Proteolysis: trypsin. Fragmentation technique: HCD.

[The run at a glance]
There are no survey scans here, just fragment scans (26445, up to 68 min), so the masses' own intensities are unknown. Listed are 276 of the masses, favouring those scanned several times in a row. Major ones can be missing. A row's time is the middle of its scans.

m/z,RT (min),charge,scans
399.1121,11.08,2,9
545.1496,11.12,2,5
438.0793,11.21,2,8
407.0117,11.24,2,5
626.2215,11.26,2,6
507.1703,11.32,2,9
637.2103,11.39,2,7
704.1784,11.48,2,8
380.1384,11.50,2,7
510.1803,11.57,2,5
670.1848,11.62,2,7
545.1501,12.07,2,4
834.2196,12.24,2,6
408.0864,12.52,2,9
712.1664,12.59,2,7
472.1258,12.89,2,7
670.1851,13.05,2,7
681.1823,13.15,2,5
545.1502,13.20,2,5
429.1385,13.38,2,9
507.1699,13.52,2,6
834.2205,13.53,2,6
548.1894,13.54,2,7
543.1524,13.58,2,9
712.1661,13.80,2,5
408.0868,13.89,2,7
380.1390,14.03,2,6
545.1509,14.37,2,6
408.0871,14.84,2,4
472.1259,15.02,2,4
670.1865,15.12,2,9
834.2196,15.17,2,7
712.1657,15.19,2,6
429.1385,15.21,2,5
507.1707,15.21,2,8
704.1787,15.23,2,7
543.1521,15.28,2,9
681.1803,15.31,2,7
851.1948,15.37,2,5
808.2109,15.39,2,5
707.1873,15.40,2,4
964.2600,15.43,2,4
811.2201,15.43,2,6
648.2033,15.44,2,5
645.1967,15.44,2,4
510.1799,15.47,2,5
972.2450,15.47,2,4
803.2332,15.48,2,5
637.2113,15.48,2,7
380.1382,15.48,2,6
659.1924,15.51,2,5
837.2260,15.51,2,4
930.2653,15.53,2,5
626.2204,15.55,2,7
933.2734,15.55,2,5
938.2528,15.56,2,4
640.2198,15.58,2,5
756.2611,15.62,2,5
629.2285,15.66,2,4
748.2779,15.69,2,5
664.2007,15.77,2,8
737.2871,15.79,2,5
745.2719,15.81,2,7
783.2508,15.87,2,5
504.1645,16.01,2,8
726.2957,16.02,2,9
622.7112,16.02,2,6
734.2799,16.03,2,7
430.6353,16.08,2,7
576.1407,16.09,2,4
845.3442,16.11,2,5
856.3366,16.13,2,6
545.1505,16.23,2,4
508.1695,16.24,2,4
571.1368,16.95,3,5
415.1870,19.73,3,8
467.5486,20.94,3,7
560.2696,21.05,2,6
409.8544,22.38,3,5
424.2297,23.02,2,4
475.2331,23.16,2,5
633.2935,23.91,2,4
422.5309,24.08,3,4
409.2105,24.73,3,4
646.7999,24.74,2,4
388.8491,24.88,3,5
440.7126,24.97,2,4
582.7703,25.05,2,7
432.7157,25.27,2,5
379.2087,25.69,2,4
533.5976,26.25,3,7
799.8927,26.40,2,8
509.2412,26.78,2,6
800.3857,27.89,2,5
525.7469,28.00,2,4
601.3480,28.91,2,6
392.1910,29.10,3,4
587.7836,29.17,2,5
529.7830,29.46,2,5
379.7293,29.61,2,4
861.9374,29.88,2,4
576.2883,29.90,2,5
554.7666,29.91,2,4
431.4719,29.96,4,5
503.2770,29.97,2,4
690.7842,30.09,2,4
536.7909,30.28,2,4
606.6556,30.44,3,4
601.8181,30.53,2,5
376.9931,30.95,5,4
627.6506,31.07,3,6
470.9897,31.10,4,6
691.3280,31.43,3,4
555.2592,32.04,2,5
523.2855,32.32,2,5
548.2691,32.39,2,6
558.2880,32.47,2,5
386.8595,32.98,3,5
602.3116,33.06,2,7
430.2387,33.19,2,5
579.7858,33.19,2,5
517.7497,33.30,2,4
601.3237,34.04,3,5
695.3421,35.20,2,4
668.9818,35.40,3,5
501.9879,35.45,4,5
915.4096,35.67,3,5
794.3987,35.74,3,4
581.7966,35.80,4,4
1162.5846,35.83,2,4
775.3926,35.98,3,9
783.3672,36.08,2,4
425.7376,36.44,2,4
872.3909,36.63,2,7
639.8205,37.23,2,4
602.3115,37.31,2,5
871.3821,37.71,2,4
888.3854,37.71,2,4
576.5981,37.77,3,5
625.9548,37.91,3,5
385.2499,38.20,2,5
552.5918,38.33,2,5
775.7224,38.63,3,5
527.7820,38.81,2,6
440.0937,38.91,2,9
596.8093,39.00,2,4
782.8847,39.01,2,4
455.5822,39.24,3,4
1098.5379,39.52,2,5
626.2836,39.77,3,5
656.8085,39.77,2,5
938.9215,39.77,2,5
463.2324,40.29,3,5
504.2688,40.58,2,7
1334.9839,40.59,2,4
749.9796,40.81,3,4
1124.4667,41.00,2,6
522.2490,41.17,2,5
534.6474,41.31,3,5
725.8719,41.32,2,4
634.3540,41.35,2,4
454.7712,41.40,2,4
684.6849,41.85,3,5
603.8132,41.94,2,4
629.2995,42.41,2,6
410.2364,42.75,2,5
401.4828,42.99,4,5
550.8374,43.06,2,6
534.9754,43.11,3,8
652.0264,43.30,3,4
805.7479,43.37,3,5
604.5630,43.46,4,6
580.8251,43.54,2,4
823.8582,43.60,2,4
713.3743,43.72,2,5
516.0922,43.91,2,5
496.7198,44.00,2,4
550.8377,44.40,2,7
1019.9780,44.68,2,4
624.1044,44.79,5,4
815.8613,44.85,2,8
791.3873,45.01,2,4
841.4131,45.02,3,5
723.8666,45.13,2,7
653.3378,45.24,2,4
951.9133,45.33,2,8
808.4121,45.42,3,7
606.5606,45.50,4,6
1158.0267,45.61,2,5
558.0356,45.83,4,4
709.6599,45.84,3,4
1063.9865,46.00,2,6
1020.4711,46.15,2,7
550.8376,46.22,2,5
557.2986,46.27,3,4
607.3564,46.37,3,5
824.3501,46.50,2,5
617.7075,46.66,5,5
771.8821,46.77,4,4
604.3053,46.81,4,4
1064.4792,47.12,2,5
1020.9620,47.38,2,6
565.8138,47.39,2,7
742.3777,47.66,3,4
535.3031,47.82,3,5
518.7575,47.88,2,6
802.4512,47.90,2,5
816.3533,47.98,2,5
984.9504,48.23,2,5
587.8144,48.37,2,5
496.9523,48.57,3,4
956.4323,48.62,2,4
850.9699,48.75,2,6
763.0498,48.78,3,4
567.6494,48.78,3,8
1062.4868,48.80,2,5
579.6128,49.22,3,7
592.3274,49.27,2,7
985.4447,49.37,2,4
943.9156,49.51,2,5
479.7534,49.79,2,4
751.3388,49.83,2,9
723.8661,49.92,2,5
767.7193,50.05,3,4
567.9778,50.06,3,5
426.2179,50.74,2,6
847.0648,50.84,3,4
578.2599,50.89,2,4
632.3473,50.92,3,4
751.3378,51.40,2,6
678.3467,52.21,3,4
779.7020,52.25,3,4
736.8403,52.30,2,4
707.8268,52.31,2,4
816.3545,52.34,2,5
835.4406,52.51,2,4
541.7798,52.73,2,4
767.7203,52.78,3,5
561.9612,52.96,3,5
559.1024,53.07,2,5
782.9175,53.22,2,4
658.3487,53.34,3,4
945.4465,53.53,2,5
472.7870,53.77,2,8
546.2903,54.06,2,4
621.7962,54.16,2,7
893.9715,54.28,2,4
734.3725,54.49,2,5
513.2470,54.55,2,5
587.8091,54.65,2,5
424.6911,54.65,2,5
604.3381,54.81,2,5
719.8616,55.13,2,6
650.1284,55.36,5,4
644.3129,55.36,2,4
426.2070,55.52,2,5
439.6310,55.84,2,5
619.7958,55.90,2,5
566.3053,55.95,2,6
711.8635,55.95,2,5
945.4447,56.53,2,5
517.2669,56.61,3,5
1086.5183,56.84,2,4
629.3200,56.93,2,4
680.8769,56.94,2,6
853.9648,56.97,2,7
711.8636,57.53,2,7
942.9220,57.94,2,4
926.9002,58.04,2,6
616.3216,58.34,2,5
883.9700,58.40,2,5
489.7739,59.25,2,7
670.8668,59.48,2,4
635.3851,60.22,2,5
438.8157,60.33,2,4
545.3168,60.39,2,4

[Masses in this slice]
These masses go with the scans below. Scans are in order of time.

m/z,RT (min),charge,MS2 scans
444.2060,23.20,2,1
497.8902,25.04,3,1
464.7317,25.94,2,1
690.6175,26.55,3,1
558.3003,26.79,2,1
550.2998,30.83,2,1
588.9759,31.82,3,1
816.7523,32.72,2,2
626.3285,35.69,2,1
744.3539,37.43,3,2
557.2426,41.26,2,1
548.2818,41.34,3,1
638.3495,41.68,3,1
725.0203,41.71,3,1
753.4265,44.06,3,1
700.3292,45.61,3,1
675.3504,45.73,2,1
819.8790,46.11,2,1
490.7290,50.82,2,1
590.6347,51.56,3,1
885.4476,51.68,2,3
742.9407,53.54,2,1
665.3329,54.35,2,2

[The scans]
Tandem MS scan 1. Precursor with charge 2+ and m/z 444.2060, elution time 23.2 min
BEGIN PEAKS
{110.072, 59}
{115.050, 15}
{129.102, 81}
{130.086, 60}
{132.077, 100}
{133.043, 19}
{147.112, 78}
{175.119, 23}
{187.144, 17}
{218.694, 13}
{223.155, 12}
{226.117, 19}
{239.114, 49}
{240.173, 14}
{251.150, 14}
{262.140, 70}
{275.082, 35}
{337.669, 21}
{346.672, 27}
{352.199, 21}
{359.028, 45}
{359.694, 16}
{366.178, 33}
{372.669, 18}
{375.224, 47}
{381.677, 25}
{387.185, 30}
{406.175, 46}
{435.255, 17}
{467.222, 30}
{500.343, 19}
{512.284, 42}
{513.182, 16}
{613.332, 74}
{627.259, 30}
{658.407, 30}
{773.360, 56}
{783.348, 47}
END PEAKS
Matched peaks: 110.072 is imm H, 129.102 is y1-H2O, 130.086 is y1-NH3, 133.043 is imm C(cam), 147.112 is y1, 223.155 is int HI-CO, 239.114 is int TH, 251.150 is int HI, 262.140 is y2, 275.082 is b2, 352.199 is int THI, 366.178 is int HID, 375.224 is y3, 387.185 is y6(2+), 467.222 is int THID, 512.284 is y4, 613.332 is y5, 773.360 is y6
Rank 1: NC[Carbamidomethyl]THIDK 99%

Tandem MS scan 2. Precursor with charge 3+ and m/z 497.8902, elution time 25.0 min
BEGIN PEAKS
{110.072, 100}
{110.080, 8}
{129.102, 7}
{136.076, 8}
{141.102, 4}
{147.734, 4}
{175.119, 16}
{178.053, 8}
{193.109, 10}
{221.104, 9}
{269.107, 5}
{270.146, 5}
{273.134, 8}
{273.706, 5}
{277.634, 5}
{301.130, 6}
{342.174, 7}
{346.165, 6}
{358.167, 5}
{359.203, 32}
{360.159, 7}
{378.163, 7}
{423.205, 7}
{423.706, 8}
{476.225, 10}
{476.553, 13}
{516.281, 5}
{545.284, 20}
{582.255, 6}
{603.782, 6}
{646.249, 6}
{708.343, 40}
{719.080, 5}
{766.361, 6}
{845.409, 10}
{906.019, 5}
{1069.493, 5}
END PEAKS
Matched peaks: 110.072 is imm H, 136.076 is imm Y, 175.119 is y1, 221.104 is b2-CH4SO, 273.134 is int HY-CO, 301.130 is int HY, 342.174 is y3-NH3, 346.165 is y5-NH3(2+), 359.203 is y3, 423.205 is y6(2+), 423.706 is y6(2+) M+1, 545.284 is y4, 582.255 is b5-CH4SO, 603.782 is y9(2+), 646.249 is b5, 708.343 is y5, 845.409 is y6, 1069.493 is y8
Rank 1: HM[Oxidation]HSHHYWPSR selected as M+1 98%

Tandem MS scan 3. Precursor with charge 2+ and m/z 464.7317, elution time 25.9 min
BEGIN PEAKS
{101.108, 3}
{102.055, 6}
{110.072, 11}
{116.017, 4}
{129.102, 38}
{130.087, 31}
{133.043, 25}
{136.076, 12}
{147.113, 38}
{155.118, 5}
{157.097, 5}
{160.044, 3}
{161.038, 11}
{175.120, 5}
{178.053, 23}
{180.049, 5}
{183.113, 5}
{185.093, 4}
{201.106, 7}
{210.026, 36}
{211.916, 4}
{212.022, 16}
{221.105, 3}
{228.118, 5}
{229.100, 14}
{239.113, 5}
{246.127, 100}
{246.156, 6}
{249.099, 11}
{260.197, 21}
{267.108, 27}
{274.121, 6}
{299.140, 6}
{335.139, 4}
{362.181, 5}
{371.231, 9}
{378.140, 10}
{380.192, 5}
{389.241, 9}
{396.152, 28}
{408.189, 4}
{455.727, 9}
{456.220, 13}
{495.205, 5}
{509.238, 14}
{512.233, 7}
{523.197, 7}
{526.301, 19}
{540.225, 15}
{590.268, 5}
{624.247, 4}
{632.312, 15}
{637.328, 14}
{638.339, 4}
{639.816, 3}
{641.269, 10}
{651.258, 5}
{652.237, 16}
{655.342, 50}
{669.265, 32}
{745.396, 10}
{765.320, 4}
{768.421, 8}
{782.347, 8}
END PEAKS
Matched peaks: 101.108 is imm K, 102.055 is imm E, 110.072 is imm H, 129.102 is y1-H2O, 130.087 is y1-NH3, 133.043 is a1, 147.113 is y1, 239.113 is int EH-CO, 246.127 is a2, 249.099 is int EH-H2O, 260.197 is y2, 267.108 is int EH, 274.121 is b2, 335.139 is b5(2+), 362.181 is int IEH-H2O, 371.231 is y3-H2O, 378.140 is int EHE-H2O, 380.192 is int IEH, 389.241 is y3, 396.152 is int EHE, 455.727 is p-H2O(2+), 456.220 is p-NH3(2+), 509.238 is int IEHE, 512.233 is a4, 526.301 is y4, 540.225 is b4, 637.328 is y5-H2O, 641.269 is a5, 651.258 is b5-H2O, 655.342 is y5, 669.265 is b5, 768.421 is y6, 782.347 is b6
Rank 1: C[Carbamidomethyl]IEHEIK 99%

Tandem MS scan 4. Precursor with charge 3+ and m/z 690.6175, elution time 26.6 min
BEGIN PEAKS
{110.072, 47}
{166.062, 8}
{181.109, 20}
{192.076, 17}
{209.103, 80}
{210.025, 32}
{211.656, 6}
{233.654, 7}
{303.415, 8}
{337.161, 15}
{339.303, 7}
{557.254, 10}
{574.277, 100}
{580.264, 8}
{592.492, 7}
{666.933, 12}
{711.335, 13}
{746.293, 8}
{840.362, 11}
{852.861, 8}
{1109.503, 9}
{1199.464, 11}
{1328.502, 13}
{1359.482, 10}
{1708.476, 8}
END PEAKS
Matched peaks: 110.072 is imm H, 181.109 is a2, 209.103 is b2, 337.161 is b3, 557.254 is y5-NH3, 574.277 is y5, 666.933 is y17(3+), 711.335 is y6, 746.293 is y12(2+), 840.362 is y7, 1199.464 is y10, 1328.502 is y11, 1359.482 is b12
Rank 1: AHQGNAYEEDDEHPGMNR 90%

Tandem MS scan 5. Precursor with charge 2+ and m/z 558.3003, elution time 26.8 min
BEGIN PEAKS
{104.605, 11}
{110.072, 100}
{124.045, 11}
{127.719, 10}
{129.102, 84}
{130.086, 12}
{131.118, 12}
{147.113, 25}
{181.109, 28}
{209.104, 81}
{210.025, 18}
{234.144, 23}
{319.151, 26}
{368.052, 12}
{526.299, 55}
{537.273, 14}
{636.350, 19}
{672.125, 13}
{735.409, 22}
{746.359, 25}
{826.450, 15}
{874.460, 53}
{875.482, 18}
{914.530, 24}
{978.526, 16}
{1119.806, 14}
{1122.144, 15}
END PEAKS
Matched peaks: 110.072 is imm H, 129.102 is y1-H2O, 130.086 is y1-NH3, 147.113 is y1, 181.109 is a2, 209.104 is b2, 234.144 is y2, 319.151 is b3-H2O, 526.299 is p-CH4SO(2+), 537.273 is b5, 636.350 is b6, 735.409 is b7, 914.530 is y9-CH4SO, 978.526 is y9
Rank 1: HAQSLVVM[Oxidation]SK 99%

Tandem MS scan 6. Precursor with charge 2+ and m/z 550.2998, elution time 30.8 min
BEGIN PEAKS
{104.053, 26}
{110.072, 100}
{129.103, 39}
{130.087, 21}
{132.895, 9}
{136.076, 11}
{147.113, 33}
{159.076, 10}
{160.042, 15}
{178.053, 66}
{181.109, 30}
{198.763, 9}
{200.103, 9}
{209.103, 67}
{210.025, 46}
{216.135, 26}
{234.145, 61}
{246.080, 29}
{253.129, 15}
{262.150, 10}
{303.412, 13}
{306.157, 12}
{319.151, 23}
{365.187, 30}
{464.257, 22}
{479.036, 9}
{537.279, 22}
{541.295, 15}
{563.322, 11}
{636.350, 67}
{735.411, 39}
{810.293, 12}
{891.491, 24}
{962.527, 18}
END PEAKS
Against scan 5, this peptide measures about 16.00 Da lighter. Shared peaks include that scan's b2, b5, b6, b7, y1 and y2. Moved by the same mass: that scan's y9 to 962.527.
Matched peaks: 104.053 is imm M, 110.072 is imm H, 129.103 is y1-H2O, 130.087 is y1-NH3, 147.113 is y1, 181.109 is a2, 200.103 is int AQ, 209.103 is b2, 216.135 is y2-H2O, 234.145 is y2, 319.151 is b3-H2O, 365.187 is y3, 464.257 is y4, 537.279 is b5, 541.295 is p-H2O(2+), 563.322 is y5, 636.350 is b6, 735.411 is b7, 891.491 is y8, 962.527 is y9
Rank 1: HAQSLVVMSK 99%

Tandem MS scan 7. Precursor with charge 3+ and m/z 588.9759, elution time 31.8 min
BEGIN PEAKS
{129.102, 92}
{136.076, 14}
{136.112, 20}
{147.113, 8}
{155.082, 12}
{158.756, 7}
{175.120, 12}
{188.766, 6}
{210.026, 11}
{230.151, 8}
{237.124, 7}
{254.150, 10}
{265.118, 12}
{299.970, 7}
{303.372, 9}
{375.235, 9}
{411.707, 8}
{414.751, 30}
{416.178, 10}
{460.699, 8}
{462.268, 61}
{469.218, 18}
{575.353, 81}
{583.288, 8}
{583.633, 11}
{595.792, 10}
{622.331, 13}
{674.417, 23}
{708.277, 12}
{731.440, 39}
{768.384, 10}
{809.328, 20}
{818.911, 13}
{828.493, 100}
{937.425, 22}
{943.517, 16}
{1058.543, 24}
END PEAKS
Matched peaks: 136.076 is imm Y, 155.082 is int PG, 175.120 is y1, 230.151 is b2, 237.124 is int TY-CO, 254.150 is int PGV, 265.118 is int TY, 375.235 is y3, 411.707 is b7(2+), 414.751 is y8(2+), 416.178 is int GKDD, 460.699 is b8-NH3(2+), 462.268 is y4, 469.218 is b8(2+), 575.353 is y5, 595.792 is b11(2+), 622.331 is y12(2+), 674.417 is y6, 731.440 is y7, 768.384 is y14(2+), 818.911 is y15(2+), 828.493 is y8, 937.425 is b8, 943.517 is y9, 1058.543 is y10
Rank 1: KTYEGKDDPGVLSVTR 99%

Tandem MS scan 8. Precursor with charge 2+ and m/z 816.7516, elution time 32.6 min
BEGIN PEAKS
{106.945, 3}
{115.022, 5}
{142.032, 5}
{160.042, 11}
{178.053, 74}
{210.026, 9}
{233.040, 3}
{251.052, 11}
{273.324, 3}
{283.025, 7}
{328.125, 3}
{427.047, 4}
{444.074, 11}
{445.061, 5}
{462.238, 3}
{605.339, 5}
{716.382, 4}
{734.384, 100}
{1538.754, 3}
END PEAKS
Matched peaks: nothing assigned
Rank 1: no reliable match

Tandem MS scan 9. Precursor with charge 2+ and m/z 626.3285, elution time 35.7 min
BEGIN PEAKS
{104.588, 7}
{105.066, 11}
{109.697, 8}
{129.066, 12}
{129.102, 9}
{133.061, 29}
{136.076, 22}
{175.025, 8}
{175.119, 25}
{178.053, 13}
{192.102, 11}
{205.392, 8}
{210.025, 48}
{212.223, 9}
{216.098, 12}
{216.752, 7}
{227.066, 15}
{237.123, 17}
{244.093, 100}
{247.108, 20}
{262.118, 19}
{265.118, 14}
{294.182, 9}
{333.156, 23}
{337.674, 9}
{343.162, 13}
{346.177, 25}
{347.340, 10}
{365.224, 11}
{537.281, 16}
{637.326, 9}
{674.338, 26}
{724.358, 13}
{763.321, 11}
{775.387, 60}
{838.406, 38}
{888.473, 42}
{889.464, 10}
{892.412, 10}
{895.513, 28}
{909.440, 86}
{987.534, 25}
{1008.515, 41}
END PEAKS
Matched peaks: 136.076 is imm Y, 175.119 is y1, 237.123 is a2, 247.108 is b2-H2O, 265.118 is b2, 337.674 is y5(2+), 346.177 is b3-H2O, 537.281 is y4, 674.338 is y5, 775.387 is y6, 888.473 is y7, 987.534 is y8
Rank 1: YTVLTHFSQR 99%
Probably mixed in: DQVANSSFVER (2+), giving 244.093 is b2, 343.162 is b3, 838.406 is y7, 909.440 is y8, 1008.515 is y9

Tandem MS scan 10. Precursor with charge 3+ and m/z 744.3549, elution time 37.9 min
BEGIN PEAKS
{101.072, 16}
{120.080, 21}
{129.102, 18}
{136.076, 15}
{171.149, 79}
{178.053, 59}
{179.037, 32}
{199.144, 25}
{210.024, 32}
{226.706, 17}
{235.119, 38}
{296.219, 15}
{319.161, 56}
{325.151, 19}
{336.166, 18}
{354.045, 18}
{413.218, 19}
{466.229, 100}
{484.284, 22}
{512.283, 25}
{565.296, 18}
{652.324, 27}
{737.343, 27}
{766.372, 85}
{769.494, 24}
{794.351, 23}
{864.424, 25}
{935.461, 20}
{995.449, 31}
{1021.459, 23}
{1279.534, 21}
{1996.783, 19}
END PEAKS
Matched peaks: 120.080 is imm F, 129.102 is y1-H2O, 171.149 is a2, 199.144 is b2, 235.119 is int PH, 319.161 is y3, 336.166 is int PHT, 466.229 is y4, 565.296 is y5, 652.324 is y6, 864.424 is b8, 935.461 is b9, 1021.459 is y9-NH3, 1279.534 is y12-NH3
Rank 1: VVPHTLC[Carbamidomethyl]GAGSNDRN[Deamidated]SVFGDK 75%; else VVPHTLC[Carbamidomethyl]GAGSN[Deamidated]DRNSVFGDK 10%

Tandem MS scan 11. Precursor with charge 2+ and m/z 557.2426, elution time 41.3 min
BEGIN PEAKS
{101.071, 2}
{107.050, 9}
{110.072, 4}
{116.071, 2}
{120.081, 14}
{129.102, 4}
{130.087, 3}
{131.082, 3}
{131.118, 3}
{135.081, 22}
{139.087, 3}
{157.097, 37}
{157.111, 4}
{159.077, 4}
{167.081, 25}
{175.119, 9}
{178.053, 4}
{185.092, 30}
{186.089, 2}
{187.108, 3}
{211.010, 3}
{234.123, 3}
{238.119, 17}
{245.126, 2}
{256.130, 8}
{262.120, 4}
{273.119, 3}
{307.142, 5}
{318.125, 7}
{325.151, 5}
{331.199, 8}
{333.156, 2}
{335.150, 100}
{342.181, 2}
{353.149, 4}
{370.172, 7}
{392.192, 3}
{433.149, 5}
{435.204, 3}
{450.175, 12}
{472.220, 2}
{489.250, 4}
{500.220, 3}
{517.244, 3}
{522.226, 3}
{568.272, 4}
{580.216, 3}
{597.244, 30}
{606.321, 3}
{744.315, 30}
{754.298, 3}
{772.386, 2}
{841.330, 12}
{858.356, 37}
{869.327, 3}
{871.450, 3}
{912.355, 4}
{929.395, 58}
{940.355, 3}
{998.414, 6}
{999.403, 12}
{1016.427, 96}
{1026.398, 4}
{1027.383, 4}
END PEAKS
Matched peaks: 120.081 is imm F, 131.082 is int SA-CO, 157.097 is a2, 159.077 is int SA, 167.081 is b2-H2O, 175.119 is y1, 185.092 is b2, 186.089 is int AN, 234.123 is int NF-CO, 238.119 is b3-H2O, 256.130 is b3, 262.120 is int NF, 273.119 is int SAN, 318.125 is y2-NH3, 333.156 is int ANF, 335.150 is y2, 353.149 is b4-NH3, 370.172 is b4, 433.149 is y3-NH3, 450.175 is y3, 489.250 is a5, 500.220 is b5-NH3, 517.244 is b5, 580.216 is y4-NH3, 597.244 is y4, 744.315 is y5, 841.330 is y6-NH3, 858.356 is y6, 929.395 is y7, 998.414 is y8-H2O, 999.403 is y8-NH3, 1016.427 is y8
Rank 1: PSANFFDC[Carbamidomethyl]R 99%

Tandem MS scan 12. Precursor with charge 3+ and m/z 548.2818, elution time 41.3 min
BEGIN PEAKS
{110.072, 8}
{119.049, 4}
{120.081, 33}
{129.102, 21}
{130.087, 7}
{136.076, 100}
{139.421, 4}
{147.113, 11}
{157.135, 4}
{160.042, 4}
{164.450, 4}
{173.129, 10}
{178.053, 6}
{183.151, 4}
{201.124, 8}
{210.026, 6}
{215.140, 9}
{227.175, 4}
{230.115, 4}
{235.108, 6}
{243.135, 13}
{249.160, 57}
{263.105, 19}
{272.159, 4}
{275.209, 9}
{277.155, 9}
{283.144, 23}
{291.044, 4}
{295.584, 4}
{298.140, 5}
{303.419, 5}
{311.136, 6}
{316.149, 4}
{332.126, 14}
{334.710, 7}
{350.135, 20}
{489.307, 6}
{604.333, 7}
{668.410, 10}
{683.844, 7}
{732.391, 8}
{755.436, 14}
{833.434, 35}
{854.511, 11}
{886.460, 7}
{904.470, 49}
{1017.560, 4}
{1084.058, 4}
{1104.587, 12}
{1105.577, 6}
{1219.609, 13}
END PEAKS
Matched peaks: 120.081 is imm F, 129.102 is y1-H2O, 130.087 is y1-NH3, 136.076 is imm Y, 147.113 is y1, 173.129 is int SL-CO, 201.124 is int SL, 230.115 is int TQ, 235.108 is int FD-CO, 249.160 is a2, 263.105 is int FD, 272.159 is int SLA, 275.209 is y2, 277.155 is b2, 298.140 is int DSL-H2O, 316.149 is int DSL, 332.126 is int FDS-H2O, 350.135 is int FDS, 489.307 is y4, 604.333 is y5, 683.844 is y12(2+), 732.391 is y6, 833.434 is y7, 886.460 is y8-H2O, 904.470 is y8, 1017.560 is y9, 1104.587 is y10, 1219.609 is y11
Rank 1: IYFDSLATQDDVKK 99%

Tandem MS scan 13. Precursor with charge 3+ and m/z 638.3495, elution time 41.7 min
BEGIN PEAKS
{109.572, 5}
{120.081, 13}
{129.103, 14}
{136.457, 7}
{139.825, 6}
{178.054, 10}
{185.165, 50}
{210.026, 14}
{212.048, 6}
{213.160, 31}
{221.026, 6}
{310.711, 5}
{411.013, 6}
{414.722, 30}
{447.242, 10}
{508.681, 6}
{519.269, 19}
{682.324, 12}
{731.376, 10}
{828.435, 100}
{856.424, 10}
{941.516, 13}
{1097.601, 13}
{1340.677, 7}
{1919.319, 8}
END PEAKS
Matched peaks: 129.103 is y1-H2O, 185.165 is a2, 213.160 is b2, 414.722 is y7(2+), 447.242 is y3, 519.269 is int PGNLH, 731.376 is y6, 828.435 is y7, 941.516 is y8, 1097.601 is y10
Rank 1: VIVAM[Oxidation]ERGVIPGNLHYK selected as M+1 90%

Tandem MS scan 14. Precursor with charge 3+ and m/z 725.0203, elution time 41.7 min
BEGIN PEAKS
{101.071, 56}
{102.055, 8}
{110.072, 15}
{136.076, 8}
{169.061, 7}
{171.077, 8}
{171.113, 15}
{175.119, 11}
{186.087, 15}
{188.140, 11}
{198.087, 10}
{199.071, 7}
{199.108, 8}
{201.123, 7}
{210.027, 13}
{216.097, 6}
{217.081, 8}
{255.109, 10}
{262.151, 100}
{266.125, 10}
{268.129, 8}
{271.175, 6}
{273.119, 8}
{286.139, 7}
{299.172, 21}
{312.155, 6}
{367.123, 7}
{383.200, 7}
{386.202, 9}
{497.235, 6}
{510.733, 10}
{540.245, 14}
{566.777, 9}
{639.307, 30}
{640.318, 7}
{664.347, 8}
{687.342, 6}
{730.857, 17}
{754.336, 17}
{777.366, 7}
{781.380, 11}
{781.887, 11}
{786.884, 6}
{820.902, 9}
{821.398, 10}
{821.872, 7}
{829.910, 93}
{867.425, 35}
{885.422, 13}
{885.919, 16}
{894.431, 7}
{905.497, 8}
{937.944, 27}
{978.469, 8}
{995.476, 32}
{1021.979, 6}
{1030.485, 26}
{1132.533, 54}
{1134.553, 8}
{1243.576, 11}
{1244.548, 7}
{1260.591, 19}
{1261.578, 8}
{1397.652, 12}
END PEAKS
Matched peaks: 101.071 is imm Q, 102.055 is imm E, 110.072 is imm H, 136.076 is imm Y, 171.113 is b2, 175.119 is y1, 186.087 is int GQ, 198.087 is int QS-H2O, 199.071 is int SE-H2O, 199.108 is int PT, 201.123 is int SL, 216.097 is int QS, 217.081 is int SE, 255.109 is int GQS-H2O, 262.151 is y2, 266.125 is int QH, 268.129 is int PTS-H2O, 271.175 is a3, 273.119 is int GQS, 286.139 is int PTS, 299.172 is b3, 386.202 is b4, 497.235 is b5-H2O, 540.245 is y4, 566.777 is y9(2+), 639.307 is y5, 687.342 is y11(2+), 730.857 is y12(2+), 754.336 is y6, 781.380 is y13(2+), 781.887 is y13(2+) M+1, 820.902 is y14-H2O(2+), 821.398 is y14-NH3(2+), 829.910 is y14(2+), 867.425 is y7, 885.422 is y15-H2O(2+), 885.919 is y15-NH3(2+), 894.431 is y15(2+), 937.944 is y16(2+), 995.476 is y8, 1021.979 is y18-NH3(2+), 1030.485 is y18(2+), 1132.533 is y9, 1243.576 is y10-NH3, 1260.591 is y10
Rank 1: LGQSEPTSLQHQLDVYDSR 99%

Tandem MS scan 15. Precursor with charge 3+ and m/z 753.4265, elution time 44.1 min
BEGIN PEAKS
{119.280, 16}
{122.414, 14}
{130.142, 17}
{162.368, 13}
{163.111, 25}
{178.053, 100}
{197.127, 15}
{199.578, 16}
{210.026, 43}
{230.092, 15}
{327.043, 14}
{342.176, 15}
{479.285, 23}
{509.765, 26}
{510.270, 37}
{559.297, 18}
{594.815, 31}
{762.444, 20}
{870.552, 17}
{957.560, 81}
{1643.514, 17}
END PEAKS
Matched peaks: 479.285 is y9(2+), 509.765 is b9(2+), 559.297 is b10(2+), 594.815 is b11(2+), 957.560 is y9
Rank 1: KPHHIGGYQVALPVLTGLETK 60%

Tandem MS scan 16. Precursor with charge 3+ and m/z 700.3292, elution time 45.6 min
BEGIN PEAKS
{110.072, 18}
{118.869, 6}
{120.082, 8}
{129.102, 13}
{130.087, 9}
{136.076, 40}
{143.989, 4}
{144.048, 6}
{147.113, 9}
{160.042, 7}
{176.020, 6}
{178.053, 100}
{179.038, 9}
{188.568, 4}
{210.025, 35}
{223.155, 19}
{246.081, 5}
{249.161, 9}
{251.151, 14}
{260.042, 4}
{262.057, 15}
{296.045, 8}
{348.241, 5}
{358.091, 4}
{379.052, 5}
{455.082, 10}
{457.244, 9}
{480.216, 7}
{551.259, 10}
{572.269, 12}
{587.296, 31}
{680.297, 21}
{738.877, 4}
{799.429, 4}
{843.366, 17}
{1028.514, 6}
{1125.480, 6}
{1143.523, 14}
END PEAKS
Matched peaks: 110.072 is imm H, 120.082 is imm F, 129.102 is y1-H2O, 130.087 is y1-NH3, 136.076 is imm Y, 147.113 is y1, 223.155 is a2, 251.151 is b2, 457.244 is y3, 480.216 is b4, 551.259 is b5, 572.269 is y4, 680.297 is b6, 799.429 is y6, 843.366 is b7, 1028.514 is y8, 1143.523 is y9
Rank 1: HINDAEYIDDNVKDYFK 99%

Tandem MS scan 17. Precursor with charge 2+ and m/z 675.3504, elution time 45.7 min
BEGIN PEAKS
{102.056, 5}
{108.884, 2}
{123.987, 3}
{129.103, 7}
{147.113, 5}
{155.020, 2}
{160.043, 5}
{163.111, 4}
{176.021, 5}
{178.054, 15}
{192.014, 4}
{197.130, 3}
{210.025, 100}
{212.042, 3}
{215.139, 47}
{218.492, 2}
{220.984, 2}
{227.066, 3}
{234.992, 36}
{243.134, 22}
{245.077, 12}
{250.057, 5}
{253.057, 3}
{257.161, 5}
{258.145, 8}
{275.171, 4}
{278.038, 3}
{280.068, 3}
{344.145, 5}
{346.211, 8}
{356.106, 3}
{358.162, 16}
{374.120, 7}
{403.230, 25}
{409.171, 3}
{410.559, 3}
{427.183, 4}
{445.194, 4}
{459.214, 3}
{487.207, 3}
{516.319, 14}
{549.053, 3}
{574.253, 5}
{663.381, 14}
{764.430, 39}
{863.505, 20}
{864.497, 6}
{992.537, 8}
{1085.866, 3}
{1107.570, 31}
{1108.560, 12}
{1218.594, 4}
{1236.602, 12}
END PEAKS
Matched peaks: 102.056 is imm E, 129.103 is y1-H2O, 147.113 is y1, 215.139 is a2, 227.066 is int ED-H2O, 243.134 is b2, 245.077 is int ED, 257.161 is y2-H2O, 258.145 is y2-NH3, 275.171 is y2, 344.145 is int DEV, 346.211 is y3, 356.106 is int EDE-H2O, 358.162 is b3, 374.120 is int EDE, 403.230 is y4, 445.194 is int DEVT, 487.207 is b4, 516.319 is y5, 663.381 is y6, 764.430 is y7, 863.505 is y8, 992.537 is y9, 1107.570 is y10, 1218.594 is y11-H2O, 1236.602 is y11
Rank 1: IEDEVTFLGAQK 99%

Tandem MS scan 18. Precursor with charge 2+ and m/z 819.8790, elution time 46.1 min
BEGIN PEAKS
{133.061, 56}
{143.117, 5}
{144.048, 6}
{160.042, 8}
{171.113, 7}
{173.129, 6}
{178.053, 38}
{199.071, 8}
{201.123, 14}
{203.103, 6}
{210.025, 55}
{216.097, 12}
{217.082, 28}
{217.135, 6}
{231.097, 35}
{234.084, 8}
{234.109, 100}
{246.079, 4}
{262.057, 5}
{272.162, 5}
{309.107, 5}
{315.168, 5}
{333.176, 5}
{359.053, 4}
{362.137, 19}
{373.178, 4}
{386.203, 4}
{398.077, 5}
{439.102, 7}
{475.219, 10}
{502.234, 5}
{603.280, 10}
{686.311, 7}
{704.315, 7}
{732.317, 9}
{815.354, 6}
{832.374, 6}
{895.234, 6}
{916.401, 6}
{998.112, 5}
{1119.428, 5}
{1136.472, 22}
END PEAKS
Matched peaks: 133.061 is y1, 143.117 is int VA-CO, 171.113 is int VA, 173.129 is int VT-CO, 201.123 is int VT, 203.103 is a2, 216.097 is y2-H2O, 217.082 is y2-NH3, 231.097 is b2, 234.109 is y2, 272.162 is int AVT, 315.168 is y3-H2O, 333.176 is y3, 362.137 is b3, 386.203 is y4-H2O, 475.219 is b4, 502.234 is int EMLQ, 603.280 is b5, 732.317 is b6, 815.354 is b7-H2O, 916.401 is b8-H2O, 1136.472 is b10
Rank 1: TEMLQETTSDVAVTN 99%

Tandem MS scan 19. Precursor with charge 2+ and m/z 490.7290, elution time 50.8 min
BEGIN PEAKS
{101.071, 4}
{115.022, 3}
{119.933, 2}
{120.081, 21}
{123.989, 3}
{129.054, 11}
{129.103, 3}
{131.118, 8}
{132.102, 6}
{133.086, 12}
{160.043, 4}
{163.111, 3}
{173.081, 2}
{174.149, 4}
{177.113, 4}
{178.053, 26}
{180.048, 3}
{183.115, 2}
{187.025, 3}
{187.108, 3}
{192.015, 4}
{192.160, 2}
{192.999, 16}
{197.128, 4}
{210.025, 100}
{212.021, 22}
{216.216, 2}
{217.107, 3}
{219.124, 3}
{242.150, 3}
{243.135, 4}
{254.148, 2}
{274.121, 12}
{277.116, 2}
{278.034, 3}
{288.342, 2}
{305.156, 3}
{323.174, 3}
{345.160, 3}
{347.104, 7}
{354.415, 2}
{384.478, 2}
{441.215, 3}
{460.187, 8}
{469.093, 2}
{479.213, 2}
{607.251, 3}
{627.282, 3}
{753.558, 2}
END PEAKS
Matched peaks: 101.071 is imm Q, 120.081 is imm F, 132.102 is y1, 242.150 is y2-H2O, 243.135 is y2-NH3, 274.121 is b2, 345.160 is b3, 460.187 is b4, 607.251 is b5
Rank 1: LC[Carbamidomethyl]ADFNQI 75%

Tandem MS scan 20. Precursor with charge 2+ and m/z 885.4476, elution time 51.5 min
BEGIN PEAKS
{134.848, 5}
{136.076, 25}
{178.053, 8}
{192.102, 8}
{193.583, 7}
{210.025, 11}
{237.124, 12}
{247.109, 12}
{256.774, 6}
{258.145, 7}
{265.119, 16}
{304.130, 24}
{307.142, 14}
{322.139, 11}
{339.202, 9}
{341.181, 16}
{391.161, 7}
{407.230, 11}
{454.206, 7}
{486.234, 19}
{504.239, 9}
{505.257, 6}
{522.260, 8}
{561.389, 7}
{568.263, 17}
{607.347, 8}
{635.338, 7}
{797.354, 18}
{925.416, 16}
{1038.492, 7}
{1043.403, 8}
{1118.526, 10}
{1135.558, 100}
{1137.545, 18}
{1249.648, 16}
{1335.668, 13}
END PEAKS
Matched peaks: 136.076 is imm Y, 237.124 is a2, 247.109 is b2-H2O, 258.145 is int GLS, 265.119 is b2, 304.130 is b3-H2O, 307.142 is y2, 322.139 is b3, 339.202 is int PIQ, 454.206 is y3, 504.239 is b5-H2O, 522.260 is b5, 568.263 is y4, 607.347 is a6, 635.338 is b6, 797.354 is y6, 925.416 is y7, 1038.492 is y8, 1118.526 is y9-NH3, 1135.558 is y9, 1335.668 is y11
Rank 1: YTGLSLPIQTQNFC[Carbamidomethyl]K 99%

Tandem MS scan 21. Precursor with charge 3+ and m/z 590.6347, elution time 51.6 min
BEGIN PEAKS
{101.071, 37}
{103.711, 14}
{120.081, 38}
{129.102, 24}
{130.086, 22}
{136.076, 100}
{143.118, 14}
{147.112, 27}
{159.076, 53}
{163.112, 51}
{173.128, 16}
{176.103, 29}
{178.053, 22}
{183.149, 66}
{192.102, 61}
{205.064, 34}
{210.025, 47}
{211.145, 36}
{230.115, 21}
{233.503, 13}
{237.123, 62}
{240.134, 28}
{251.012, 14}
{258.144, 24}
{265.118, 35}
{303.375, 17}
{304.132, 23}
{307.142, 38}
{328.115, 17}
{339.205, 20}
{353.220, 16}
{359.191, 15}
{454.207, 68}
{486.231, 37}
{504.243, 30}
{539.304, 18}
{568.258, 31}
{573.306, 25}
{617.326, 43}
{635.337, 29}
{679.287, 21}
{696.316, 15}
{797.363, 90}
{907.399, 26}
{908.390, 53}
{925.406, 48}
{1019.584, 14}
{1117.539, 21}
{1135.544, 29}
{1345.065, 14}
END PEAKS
Same neutral mass as scan 20, in a different charge state and at about the same time. The peaks in common include scan 20's b2, b6, y2, y3, y4, y6, y7 and y9.
Matched peaks: 101.071 is imm Q, 120.081 is imm F, 129.102 is y1-H2O, 130.086 is y1-NH3, 136.076 is imm Y, 147.112 is y1, 159.076 is int TG, 183.149 is int LP-CO, 211.145 is int LP, 237.123 is a2, 240.134 is int GLS-H2O, 258.144 is int GLS, 265.118 is b2, 304.132 is b3-H2O, 307.142 is y2, 359.191 is int TGLS, 454.207 is y3, 504.243 is b5-H2O, 568.258 is y4, 617.326 is b6-H2O, 635.337 is b6, 679.287 is y5-NH3, 696.316 is y5, 797.363 is y6, 907.399 is y7-H2O, 908.390 is y7-NH3, 925.406 is y7, 1117.539 is y9-H2O, 1135.544 is y9
Rank 1: YTGLSLPIQTQNFC[Carbamidomethyl]K 99%

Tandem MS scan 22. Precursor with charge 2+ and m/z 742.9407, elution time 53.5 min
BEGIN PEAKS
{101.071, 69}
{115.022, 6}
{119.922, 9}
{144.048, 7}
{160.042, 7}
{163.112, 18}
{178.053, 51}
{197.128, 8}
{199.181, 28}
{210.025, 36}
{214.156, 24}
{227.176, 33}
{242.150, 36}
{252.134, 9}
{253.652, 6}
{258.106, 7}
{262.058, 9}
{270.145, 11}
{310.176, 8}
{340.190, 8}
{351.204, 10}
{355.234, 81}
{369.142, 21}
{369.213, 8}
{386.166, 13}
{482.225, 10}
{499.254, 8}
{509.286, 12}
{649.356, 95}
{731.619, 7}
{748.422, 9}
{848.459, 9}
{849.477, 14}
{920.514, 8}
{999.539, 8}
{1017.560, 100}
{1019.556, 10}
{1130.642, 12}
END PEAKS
Matched peaks: 101.071 is imm Q, 197.128 is int VP, 199.181 is a2, 214.156 is int LQ-CO, 227.176 is b2, 242.150 is int LQ, 252.134 is int PAT-H2O, 270.145 is int PAT, 310.176 is y2, 340.190 is int PIE, 355.234 is b3, 369.213 is int PATV, 509.286 is y9(2+), 649.356 is y5, 748.422 is y6, 849.477 is y7, 920.514 is y8, 999.539 is y9-H2O, 1017.560 is y9, 1130.642 is y10
Rank 1: ILQLPATVPIEYK 99%

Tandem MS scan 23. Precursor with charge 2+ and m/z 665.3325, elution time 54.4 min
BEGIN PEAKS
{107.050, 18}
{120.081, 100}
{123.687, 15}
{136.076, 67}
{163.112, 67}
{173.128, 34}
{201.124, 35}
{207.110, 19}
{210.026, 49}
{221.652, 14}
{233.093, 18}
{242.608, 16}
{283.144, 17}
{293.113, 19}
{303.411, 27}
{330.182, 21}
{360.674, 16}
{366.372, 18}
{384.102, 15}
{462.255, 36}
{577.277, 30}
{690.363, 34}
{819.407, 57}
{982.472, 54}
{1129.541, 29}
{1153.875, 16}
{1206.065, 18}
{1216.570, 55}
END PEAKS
Matched peaks: 120.081 is imm F, 136.076 is imm Y, 173.128 is a2, 201.124 is b2, 293.113 is int YE, 330.182 is b3-H2O, 462.255 is y4, 577.277 is y5, 690.363 is y6, 819.407 is y7, 982.472 is y8, 1129.541 is y9, 1216.570 is y10
Rank 1: ISFYELDLSDK 99%

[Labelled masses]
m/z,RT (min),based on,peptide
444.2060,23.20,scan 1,NC[Carbamidomethyl]THIDK
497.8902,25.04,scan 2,HM[Oxidation]HSHHYWPSR selected as M+1
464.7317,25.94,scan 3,C[Carbamidomethyl]IEHEIK
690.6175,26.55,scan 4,AHQGNAYEEDDEHPGMNR
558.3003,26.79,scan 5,HAQSLVVM[Oxidation]SK
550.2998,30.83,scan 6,HAQSLVVMSK
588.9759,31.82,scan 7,KTYEGKDDPGVLSVTR
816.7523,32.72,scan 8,unknown
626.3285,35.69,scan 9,YTVLTHFSQR
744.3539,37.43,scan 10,VVPHTLC[Carbamidomethyl]GAGSNDRN[Deamidated]SVFGDK (uncertain)
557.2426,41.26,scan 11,PSANFFDC[Carbamidomethyl]R
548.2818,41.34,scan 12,IYFDSLATQDDVKK
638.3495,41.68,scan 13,VIVAM[Oxidation]ERGVIPGNLHYK selected as M+1
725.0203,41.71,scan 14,LGQSEPTSLQHQLDVYDSR
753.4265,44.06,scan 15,KPHHIGGYQVALPVLTGLETK (uncertain)
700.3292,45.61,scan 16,HINDAEYIDDNVKDYFK
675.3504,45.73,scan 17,IEDEVTFLGAQK
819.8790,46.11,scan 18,TEMLQETTSDVAVTN
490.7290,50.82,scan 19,LC[Carbamidomethyl]ADFNQI (uncertain)
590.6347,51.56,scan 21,YTGLSLPIQTQNFC[Carbamidomethyl]K
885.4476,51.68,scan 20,YTGLSLPIQTQNFC[Carbamidomethyl]K
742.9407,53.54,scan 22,ILQLPATVPIEYK
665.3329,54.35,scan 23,ISFYELDLSDK